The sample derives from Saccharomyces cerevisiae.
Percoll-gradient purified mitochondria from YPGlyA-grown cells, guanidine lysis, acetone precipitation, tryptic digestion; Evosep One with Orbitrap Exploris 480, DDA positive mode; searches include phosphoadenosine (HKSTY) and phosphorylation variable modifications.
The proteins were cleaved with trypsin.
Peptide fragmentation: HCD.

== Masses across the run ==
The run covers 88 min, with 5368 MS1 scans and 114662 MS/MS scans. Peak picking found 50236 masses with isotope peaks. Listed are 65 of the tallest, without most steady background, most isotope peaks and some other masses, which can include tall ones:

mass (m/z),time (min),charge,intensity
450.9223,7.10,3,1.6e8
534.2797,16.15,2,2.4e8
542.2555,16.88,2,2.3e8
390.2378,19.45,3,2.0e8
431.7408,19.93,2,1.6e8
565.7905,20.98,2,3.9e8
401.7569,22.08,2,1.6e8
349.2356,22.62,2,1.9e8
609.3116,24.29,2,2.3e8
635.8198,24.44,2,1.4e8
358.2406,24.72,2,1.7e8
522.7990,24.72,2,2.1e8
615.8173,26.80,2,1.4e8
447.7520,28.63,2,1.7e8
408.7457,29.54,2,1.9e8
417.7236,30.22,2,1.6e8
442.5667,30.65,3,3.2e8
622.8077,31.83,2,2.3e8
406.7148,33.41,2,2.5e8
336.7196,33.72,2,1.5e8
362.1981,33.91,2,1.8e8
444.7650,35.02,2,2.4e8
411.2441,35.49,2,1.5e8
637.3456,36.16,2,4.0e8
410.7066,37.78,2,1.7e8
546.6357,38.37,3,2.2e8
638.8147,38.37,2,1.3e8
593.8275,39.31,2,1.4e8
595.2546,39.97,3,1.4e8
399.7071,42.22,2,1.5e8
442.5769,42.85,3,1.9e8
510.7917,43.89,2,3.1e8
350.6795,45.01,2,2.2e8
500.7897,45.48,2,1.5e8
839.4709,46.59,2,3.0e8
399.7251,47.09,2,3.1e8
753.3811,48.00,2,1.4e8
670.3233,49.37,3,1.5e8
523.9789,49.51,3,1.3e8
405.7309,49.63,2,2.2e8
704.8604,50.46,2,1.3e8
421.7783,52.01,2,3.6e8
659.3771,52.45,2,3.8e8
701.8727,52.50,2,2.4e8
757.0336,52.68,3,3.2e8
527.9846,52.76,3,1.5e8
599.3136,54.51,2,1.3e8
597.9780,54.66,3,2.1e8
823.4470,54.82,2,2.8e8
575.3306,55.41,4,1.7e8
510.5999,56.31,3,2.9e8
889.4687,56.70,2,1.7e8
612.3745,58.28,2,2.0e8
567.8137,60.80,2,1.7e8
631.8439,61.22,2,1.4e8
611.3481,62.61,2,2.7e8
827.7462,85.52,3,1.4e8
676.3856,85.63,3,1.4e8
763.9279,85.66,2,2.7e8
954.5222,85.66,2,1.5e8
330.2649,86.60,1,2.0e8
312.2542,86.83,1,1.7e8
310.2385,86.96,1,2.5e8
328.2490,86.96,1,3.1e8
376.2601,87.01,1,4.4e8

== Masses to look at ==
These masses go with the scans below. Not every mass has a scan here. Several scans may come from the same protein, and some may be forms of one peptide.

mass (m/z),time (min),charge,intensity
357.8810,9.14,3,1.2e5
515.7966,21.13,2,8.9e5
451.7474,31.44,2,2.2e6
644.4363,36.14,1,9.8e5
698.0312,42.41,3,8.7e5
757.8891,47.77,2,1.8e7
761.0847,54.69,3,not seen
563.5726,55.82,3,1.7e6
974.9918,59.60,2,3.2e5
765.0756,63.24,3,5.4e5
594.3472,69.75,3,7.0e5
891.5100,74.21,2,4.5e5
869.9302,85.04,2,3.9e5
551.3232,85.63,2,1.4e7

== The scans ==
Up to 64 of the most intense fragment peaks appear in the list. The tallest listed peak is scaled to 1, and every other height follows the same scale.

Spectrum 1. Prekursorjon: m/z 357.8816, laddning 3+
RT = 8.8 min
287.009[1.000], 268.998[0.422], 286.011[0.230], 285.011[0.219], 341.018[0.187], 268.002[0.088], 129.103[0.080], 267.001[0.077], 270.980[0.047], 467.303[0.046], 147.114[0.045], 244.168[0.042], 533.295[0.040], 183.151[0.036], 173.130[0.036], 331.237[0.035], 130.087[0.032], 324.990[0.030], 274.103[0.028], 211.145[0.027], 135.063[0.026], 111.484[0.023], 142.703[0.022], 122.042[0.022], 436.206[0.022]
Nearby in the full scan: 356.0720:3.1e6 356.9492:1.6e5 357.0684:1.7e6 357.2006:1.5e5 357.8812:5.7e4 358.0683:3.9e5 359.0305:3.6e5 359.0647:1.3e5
Fragment annotation:
m/z 129.10: y1-H2O
m/z 130.09: y1-NH3
m/z 147.11: y1
m/z 331.24: y3
m/z 467.30: b5
m/z 533.30: y5
ID: KPIAGASDALK as its M+1 isotope
Posterior probability: 75%
Source protein: Mitochondrial hydrolase YKR070W (YKR070W, P36151), if the peptide is right

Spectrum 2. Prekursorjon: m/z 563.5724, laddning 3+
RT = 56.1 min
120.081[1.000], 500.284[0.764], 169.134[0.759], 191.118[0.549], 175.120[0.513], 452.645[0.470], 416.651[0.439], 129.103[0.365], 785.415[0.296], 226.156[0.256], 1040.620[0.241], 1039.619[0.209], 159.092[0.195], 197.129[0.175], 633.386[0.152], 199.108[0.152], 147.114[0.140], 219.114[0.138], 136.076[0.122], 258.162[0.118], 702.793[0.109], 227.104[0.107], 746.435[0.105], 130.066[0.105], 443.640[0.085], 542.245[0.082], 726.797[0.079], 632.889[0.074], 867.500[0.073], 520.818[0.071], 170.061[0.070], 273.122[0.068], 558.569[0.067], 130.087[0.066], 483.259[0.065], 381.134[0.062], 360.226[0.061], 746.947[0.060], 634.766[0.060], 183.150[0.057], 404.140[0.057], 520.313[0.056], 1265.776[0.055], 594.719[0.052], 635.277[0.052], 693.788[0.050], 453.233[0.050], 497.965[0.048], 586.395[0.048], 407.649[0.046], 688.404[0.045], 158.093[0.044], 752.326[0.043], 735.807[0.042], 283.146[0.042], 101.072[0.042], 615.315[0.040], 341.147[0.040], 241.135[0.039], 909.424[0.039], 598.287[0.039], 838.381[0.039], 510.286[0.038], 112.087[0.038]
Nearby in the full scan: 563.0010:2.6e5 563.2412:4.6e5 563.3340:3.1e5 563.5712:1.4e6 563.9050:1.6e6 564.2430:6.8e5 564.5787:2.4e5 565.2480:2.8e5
Fragment annotation: no assignments
ID: unidentified

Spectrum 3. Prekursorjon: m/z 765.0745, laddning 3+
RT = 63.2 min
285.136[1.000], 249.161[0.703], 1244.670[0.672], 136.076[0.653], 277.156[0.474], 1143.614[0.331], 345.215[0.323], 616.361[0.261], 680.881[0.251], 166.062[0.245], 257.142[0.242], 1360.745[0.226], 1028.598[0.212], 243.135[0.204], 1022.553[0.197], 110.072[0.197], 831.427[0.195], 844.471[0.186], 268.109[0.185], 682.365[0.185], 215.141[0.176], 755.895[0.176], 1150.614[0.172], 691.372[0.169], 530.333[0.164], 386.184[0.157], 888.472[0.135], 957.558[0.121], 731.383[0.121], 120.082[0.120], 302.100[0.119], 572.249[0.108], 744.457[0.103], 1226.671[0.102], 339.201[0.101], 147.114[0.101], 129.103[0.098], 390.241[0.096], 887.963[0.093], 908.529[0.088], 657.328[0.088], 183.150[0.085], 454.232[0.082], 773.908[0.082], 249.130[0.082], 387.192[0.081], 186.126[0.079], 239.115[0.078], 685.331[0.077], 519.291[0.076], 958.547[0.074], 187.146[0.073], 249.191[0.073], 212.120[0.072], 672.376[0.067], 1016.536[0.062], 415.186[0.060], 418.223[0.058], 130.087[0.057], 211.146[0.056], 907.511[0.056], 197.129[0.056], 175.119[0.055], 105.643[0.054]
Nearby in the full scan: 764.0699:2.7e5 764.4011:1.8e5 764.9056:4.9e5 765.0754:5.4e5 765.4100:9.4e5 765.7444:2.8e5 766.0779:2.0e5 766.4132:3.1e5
Fragment annotation:
m/z 129.10: y1-H2O
m/z 130.09: y1-NH3
m/z 136.08: immonium Y
m/z 147.11: y1
m/z 249.16: a2
m/z 277.16: b2
m/z 302.10: int(N[+0.9840]GE)
m/z 345.22: y3
m/z 390.24: b3
m/z 415.19: int(ELN[+0.9840]G)
m/z 454.23: int(PLQD)
m/z 519.29: b4
m/z 530.33: y5
m/z 672.38: y12-NH3^2
m/z 680.88: y12^2
m/z 744.46: y7
m/z 773.91: y14^2
m/z 831.43: y15^2
m/z 887.96: y16^2
m/z 888.47: y16^2 isotope
m/z 1022.55: y9
m/z 1143.61: b10
m/z 1150.61: y10
m/z 1360.75: y12
ID: LYLELN[+0.9840]GEPLQDYTLGKPTK
Posterior probability: 98%
Source protein: Mitochondrial hydrolase YKR070W (YKR070W, P36151)

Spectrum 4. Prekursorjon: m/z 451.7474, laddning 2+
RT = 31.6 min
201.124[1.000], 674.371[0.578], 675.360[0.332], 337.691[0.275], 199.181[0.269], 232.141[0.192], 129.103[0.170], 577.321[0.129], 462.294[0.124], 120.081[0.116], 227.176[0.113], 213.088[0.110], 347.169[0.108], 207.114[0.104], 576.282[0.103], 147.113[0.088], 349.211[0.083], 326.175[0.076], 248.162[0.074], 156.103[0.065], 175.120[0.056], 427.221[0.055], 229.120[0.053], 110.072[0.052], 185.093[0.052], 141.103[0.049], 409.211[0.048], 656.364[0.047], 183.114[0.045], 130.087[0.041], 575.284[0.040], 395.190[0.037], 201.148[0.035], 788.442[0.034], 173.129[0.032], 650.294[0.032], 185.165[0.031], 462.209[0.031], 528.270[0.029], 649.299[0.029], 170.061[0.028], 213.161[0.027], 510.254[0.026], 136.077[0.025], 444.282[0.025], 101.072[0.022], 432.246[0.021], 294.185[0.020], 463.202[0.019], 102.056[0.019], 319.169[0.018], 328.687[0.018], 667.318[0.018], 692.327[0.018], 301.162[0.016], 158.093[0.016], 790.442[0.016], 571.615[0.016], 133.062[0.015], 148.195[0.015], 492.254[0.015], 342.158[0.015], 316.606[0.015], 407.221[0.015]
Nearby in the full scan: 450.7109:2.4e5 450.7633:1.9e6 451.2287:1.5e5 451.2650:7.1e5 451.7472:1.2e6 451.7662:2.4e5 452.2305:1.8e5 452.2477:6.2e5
Fragment annotation:
m/z 129.10: y1-H2O
m/z 130.09: y1-NH3
m/z 147.11: y1
m/z 185.09: int(PD-CO)
m/z 201.12: a2
m/z 213.09: int(PD)
m/z 229.12: b2
m/z 248.16: y2
m/z 326.18: b3
m/z 328.69: y6-H2O^2
m/z 337.69: y6^2
m/z 349.21: y3
m/z 427.22: int(PDLT)
m/z 444.28: y4-H2O
m/z 462.29: y4
m/z 528.27: int(PDLTT)
m/z 577.32: y5
m/z 656.36: y6-H2O
m/z 674.37: y6
ID: DIPDLTTK
Posterior probability: 99%
Source protein: Mitochondrial hydrolase YKR070W (YKR070W, P36151)

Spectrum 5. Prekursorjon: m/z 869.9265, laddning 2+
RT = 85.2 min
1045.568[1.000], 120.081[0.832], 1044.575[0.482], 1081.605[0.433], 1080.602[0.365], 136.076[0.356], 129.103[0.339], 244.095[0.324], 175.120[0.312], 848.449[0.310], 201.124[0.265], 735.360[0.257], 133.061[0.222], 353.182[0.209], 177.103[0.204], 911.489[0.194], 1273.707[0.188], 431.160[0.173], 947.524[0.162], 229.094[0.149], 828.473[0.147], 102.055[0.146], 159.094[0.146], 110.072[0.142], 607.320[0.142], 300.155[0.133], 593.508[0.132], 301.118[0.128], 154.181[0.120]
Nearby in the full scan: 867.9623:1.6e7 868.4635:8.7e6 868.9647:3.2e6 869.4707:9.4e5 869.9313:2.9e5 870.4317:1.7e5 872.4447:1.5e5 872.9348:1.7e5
Fragment annotation:
m/z 102.06: immonium E
m/z 110.07: immonium H
m/z 120.08: immonium F
m/z 175.12: y1
m/z 177.10: a2
m/z 735.36: y5
m/z 848.45: y6
m/z 947.52: y7
m/z 1044.58: y8
ID: GFFN[+0.9840]NNPVIEFFHR
Posterior probability: 35%
Could also be: GFFNN[+0.9840]NPVIEFFHR [25%]; GFFNNN[+0.9840]PVIEFFHR [15%]
Source protein: Uncharacterized protein YBL039W-B (YBL039W-B, P0C268), if the peptide is right

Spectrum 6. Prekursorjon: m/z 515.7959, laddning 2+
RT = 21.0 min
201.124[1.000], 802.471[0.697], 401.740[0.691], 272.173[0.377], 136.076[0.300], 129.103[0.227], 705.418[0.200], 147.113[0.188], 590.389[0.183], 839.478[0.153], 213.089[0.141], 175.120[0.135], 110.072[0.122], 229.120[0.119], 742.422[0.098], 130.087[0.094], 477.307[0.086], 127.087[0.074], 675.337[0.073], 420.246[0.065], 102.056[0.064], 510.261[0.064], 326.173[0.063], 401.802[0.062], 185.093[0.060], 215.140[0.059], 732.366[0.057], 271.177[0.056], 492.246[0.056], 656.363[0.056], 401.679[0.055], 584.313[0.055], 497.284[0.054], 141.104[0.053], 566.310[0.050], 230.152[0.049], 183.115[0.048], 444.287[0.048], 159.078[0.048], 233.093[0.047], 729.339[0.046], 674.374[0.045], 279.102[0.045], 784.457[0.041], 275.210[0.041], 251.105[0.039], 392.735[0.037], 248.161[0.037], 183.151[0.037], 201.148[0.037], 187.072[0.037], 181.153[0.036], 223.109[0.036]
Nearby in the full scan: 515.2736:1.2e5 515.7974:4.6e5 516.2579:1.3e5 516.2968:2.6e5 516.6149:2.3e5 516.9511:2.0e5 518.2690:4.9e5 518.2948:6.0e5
Relative to scan 4, this peptide measures about 128.10 Da heavier. The peaks in common include that scan's b2, b3 and y1. Shifted by that mass, divided by the ion's charge: that scan's y3 to 477.31 (y4 here), y4 to 590.39 (y5 here), y5 to 705.42 (y6 here), y6 to 802.47 (y7 here), y6^2 to 401.74 (y7^2 here).
Fragment annotation:
m/z 129.10: y1-H2O
m/z 130.09: y1-NH3
m/z 147.11: y1
m/z 185.09: int(PD-CO)
m/z 201.12: a2
m/z 213.09: int(PD)
m/z 215.14: int(LT)
m/z 229.12: b2
m/z 230.15: y4-H2O^2
m/z 275.21: y2
m/z 326.17: b3
m/z 392.74: y7-H2O^2
m/z 401.74: y7^2
m/z 444.29: int(LTTK)
m/z 477.31: y4
m/z 590.39: y5
m/z 656.36: int(PDLTTK)
m/z 705.42: y6
m/z 784.46: y7-H2O
m/z 802.47: y7
ID: DIPDLTTKK
Posterior probability: 99%
Source protein: Mitochondrial hydrolase YKR070W (YKR070W, P36151)

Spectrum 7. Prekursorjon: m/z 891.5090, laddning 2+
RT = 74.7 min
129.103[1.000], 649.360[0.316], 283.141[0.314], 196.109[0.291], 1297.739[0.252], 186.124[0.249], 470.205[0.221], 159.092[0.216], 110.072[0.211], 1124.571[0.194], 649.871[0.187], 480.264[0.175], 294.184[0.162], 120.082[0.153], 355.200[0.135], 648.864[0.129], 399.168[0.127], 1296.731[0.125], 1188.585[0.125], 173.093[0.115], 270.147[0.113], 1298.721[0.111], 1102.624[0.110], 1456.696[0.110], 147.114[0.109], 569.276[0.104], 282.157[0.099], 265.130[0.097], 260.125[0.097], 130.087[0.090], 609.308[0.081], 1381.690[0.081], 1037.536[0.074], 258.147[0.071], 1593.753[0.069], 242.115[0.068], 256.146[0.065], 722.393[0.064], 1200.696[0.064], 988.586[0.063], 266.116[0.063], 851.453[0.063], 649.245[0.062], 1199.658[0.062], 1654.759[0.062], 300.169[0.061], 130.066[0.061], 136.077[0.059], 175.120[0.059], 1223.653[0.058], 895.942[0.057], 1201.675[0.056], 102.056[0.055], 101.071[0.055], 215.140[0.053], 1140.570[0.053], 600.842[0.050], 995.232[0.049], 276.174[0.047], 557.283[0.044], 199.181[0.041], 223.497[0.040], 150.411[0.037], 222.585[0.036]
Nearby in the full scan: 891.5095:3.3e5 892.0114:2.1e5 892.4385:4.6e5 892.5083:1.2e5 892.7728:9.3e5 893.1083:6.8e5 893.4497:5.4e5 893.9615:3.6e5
Fragment annotation:
m/z 101.07: immonium Q
m/z 129.10: y1-H2O
m/z 130.09: y1-NH3
m/z 147.11: y1
m/z 173.09: b2
m/z 242.12: b3-H2O
m/z 260.13: b3
m/z 355.20: b4-H2O
m/z 648.86: y13^2
m/z 1102.62: y11
m/z 1199.66: y12
m/z 1296.73: y13
ID: TASLLPPN[+0.9840]SGILGQLTAK
Posterior probability: 45%
Could also be: TASLLPPNSGILGQ[+0.9840]LTAK [40%]
Source protein: MICOS complex subunit MIC60 (MIC60, P36112)

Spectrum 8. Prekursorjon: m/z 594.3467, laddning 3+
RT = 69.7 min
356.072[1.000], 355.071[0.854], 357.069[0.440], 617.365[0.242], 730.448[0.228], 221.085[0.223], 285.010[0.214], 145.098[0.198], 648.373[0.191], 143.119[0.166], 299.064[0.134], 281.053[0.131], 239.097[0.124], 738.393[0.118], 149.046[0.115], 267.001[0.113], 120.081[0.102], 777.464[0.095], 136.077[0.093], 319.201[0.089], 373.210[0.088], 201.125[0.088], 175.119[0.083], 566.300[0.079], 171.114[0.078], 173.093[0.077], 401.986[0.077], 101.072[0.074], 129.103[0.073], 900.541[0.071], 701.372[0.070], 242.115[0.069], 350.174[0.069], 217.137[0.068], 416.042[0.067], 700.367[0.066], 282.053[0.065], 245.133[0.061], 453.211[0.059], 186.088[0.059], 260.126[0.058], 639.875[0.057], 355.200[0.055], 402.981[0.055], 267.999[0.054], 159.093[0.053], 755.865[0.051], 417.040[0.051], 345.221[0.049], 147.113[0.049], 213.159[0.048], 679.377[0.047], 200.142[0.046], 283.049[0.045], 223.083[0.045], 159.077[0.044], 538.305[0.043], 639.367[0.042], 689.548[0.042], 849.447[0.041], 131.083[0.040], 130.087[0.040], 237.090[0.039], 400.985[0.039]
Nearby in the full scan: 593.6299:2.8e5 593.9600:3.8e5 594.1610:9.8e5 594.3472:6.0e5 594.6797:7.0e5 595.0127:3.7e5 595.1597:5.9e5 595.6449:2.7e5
Fragment annotation:
m/z 101.07: immonium Q
m/z 129.10: y1-H2O
m/z 130.09: y1-NH3
m/z 145.10: a2
m/z 147.11: y1
m/z 173.09: b2
m/z 200.14: y2-H2O
m/z 201.13: y2-NH3
m/z 242.12: b3-H2O
m/z 260.13: b3
m/z 319.20: y3
m/z 355.20: b4-H2O
m/z 373.21: b4
m/z 453.21: int(PPNSG)
m/z 566.30: int(PPNSGI)
m/z 617.37: y6
m/z 639.37: y13-H2O^2
m/z 648.37: y13^2
m/z 730.45: y7
ID: TASLLPPNSGILGQLTAK
Posterior probability: 99%
Source protein: MICOS complex subunit MIC60 (MIC60, P36112)

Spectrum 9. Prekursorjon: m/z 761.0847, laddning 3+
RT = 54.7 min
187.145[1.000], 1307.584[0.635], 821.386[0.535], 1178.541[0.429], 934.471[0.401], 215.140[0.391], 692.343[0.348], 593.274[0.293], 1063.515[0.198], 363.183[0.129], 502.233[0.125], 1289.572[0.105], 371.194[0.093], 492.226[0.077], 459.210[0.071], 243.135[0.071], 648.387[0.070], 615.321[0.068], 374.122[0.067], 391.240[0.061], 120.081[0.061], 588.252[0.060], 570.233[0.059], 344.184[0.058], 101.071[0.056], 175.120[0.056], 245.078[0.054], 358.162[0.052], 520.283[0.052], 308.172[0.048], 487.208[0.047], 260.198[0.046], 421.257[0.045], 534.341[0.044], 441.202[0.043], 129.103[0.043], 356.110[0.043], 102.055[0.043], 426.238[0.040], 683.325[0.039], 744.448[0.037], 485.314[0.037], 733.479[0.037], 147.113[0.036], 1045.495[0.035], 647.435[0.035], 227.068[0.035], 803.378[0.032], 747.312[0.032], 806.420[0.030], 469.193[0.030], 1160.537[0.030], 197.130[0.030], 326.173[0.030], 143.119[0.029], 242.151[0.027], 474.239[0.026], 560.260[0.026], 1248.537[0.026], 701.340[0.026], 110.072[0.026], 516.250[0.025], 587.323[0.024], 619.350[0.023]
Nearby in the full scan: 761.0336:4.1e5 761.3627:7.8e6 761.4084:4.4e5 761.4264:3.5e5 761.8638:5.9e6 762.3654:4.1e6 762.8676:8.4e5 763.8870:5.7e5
Fragment annotation:
m/z 101.07: immonium Q
m/z 102.06: immonium E
m/z 129.10: y1-H2O
m/z 147.11: y1
m/z 260.20: y2
m/z 344.18: y6^2
m/z 391.24: b7^2
m/z 485.31: y4
m/z 516.25: y9^2
m/z 1160.54: y10
ID: KILSLEPLNIETENSDPQLK
Posterior probability: 90%
Source protein: MICOS complex subunit MIC60 (MIC60, P36112)

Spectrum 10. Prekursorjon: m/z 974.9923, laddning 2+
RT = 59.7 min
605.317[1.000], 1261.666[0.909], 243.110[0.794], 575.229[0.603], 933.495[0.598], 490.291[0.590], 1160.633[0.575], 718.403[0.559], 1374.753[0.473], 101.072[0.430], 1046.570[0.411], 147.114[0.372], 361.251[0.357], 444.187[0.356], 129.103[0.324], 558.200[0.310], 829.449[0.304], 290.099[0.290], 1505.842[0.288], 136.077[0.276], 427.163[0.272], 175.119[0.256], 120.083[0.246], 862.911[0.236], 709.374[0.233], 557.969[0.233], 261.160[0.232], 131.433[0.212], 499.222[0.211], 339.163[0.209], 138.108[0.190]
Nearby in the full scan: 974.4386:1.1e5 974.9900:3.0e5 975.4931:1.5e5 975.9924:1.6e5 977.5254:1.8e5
Fragment annotation:
m/z 101.07: immonium Q
m/z 129.10: y1-H2O
m/z 147.11: y1
m/z 243.11: int(NQ)
m/z 361.25: y3
m/z 427.16: b4-NH3
m/z 444.19: b4
m/z 490.29: y4
m/z 558.20: b5-NH3
m/z 575.23: b5
m/z 605.32: y5
m/z 718.40: y6
m/z 933.50: y8
m/z 1046.57: y9
m/z 1160.63: y10
m/z 1261.67: y11
m/z 1374.75: y12
ID: SNQNMLTNLSQLN[+0.9840]ETLK
Posterior probability: 99%
Source protein: MICOS complex subunit MIC60 (MIC60, P36112)

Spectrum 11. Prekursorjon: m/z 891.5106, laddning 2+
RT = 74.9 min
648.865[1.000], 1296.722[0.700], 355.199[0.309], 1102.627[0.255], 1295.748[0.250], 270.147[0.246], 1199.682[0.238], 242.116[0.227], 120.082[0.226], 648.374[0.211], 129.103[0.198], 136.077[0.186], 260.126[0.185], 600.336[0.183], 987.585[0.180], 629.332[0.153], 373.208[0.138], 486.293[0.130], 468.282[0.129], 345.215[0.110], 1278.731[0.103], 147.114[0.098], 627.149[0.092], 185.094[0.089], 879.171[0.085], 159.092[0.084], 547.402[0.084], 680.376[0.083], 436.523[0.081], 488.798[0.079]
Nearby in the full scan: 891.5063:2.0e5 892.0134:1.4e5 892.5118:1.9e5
Against scan 8, this peptide measures about 0.99 Da heavier. The peaks in common include scan 8's b3, b4 and y1. Moved by the same mass, divided by the ion's charge: scan 8's y13^2 to 648.87.
Fragment annotation:
m/z 129.10: y1-H2O
m/z 147.11: y1
m/z 242.12: b3-H2O
m/z 260.13: b3
m/z 345.22: a4
m/z 355.20: b4-H2O
m/z 373.21: b4
m/z 468.28: b5-H2O
m/z 486.29: b5
m/z 600.34: y12^2
m/z 648.87: y13^2
m/z 987.59: y10
m/z 1102.63: y11
m/z 1199.68: y12
m/z 1296.72: y13
ID: TASLLPPN[+0.9840]SGILGQLTAK
Posterior probability: 90%
Source protein: MICOS complex subunit MIC60 (MIC60, P36112)

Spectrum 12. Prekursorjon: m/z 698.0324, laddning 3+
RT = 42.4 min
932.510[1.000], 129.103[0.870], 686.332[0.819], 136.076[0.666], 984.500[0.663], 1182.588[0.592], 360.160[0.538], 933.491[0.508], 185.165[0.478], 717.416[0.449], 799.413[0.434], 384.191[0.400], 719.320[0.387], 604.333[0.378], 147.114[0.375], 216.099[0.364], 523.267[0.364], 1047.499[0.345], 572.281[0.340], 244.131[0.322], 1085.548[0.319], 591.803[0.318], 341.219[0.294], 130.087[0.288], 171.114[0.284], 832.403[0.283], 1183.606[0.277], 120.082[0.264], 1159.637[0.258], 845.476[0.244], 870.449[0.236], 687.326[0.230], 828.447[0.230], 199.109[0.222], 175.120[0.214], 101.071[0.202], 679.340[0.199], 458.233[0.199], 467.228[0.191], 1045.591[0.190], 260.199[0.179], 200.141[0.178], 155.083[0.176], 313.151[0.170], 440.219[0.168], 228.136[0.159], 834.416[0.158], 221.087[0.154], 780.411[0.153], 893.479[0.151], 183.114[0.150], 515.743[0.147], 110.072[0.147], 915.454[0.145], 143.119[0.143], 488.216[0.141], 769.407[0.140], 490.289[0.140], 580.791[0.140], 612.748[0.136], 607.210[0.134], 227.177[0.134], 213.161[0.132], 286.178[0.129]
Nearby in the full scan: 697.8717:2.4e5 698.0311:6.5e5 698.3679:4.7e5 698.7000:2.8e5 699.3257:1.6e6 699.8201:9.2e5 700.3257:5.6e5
Fragment annotation:
m/z 101.07: immonium Q
m/z 129.10: y1-H2O
m/z 130.09: y1-NH3
m/z 147.11: y1
m/z 199.11: b2-NH3
m/z 260.20: y2
m/z 313.15: b3-NH3
m/z 360.16: b6^2
m/z 458.23: b4
m/z 467.23: b8^2
m/z 490.29: y4
m/z 515.74: b9-NH3^2
m/z 572.28: b5
m/z 580.79: b10^2
m/z 604.33: y5
m/z 679.34: b12-H2O^2
m/z 717.42: y6
m/z 719.32: b6
m/z 828.45: y7-NH3
m/z 832.40: b7
m/z 845.48: y7
m/z 932.51: y8
m/z 1045.59: y9
m/z 1047.50: b9
m/z 1159.64: y10
m/z 1183.61: b11-CH4SO
ID: KSNQNM[+15.9949]LTNLSQLNETLK
Posterior probability: 99%
Source protein: MICOS complex subunit MIC60 (MIC60, P36112)

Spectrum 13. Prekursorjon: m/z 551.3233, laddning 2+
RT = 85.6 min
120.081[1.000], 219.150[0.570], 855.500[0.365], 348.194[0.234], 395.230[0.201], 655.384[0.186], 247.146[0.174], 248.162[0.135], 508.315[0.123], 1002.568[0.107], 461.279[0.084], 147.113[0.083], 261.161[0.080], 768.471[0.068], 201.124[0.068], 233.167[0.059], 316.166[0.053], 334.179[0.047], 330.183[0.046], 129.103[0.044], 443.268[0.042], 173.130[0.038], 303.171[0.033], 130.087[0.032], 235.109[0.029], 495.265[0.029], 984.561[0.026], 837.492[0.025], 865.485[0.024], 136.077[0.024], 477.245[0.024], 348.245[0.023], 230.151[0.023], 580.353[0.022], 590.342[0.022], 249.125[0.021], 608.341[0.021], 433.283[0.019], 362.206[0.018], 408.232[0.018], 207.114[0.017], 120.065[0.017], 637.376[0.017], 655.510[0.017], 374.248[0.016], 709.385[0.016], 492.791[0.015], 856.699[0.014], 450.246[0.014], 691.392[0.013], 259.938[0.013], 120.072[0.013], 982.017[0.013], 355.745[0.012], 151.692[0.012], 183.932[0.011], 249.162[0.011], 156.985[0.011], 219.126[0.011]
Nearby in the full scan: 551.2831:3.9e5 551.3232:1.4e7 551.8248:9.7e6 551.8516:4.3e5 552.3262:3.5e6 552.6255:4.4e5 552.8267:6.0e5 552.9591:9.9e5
Fragment annotation:
m/z 120.08: immonium F
m/z 129.10: y1-H2O
m/z 130.09: y1-NH3
m/z 147.11: y1
m/z 173.13: int(SL-CO)
m/z 201.12: int(SL)
m/z 207.11: int(FS-CO)
m/z 219.15: a2
m/z 230.15: y2-H2O
m/z 233.17: int(LF-CO)
m/z 235.11: int(FS)
m/z 247.15: b2
m/z 248.16: y2
m/z 249.13: int(FT)
m/z 261.16: int(LF)
m/z 316.17: b3-H2O
m/z 330.18: int(FSL-H2O)
m/z 334.18: b3
m/z 348.19: int(FSL)
m/z 362.21: int(LFT)
m/z 374.25: int(LFL)
m/z 395.23: y3
m/z 408.23: int(FLF)
m/z 461.28: int(SLFL)
m/z 495.27: int(FSLF)
m/z 508.32: y4
m/z 637.38: y5-H2O
m/z 655.38: y5
m/z 768.47: y6
m/z 837.49: y7-H2O
m/z 855.50: y7
m/z 984.56: y8-H2O
m/z 1002.57: y8
ID: VFSLFLFTK
Posterior probability: 99%
Source protein: MICOS complex subunit MIC60 (MIC60, P36112)

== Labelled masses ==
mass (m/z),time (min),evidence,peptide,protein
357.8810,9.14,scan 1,KPIAGASDALK as its M+1 isotope (uncertain),"YKR070W, if the peptide is right"
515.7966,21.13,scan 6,DIPDLTTKK,YKR070W
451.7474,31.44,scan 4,DIPDLTTK,YKR070W
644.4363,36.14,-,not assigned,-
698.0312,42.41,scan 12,KSNQNM[+15.9949]LTNLSQLNETLK,MIC60
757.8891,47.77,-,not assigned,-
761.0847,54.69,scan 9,KILSLEPLNIETENSDPQLK,MIC60
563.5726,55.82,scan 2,not assigned,-
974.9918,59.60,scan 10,SNQNMLTNLSQLN[+0.9840]ETLK,MIC60
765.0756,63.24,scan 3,LYLELN[+0.9840]GEPLQDYTLGKPTK,YKR070W
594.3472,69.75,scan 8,TASLLPPNSGILGQLTAK,MIC60
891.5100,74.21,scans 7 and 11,TASLLPPN[+0.9840]SGILGQLTAK,MIC60
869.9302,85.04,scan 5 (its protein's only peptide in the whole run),GFFN[+0.9840]NNPVIEFFHR (only a guess),"YBL039W-B, if the peptide is right (rests on one peptide)"
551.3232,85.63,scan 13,VFSLFLFTK,MIC60

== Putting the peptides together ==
- Scans 3, 4 and 6: 3 peptides of Mitochondrial hydrolase YKR070W (YKR070W, P36151). These scans cover residues 146-154 and 230-249 of its 352 residues. Scan 1 may belong here too.
- Scans 7, 8, 9, 10, 11, 12 and 13: 5 peptides of MICOS complex subunit MIC60 (MIC60, P36112). These scans cover residues 128-147, 177-194 and 443-469 of its 540 residues.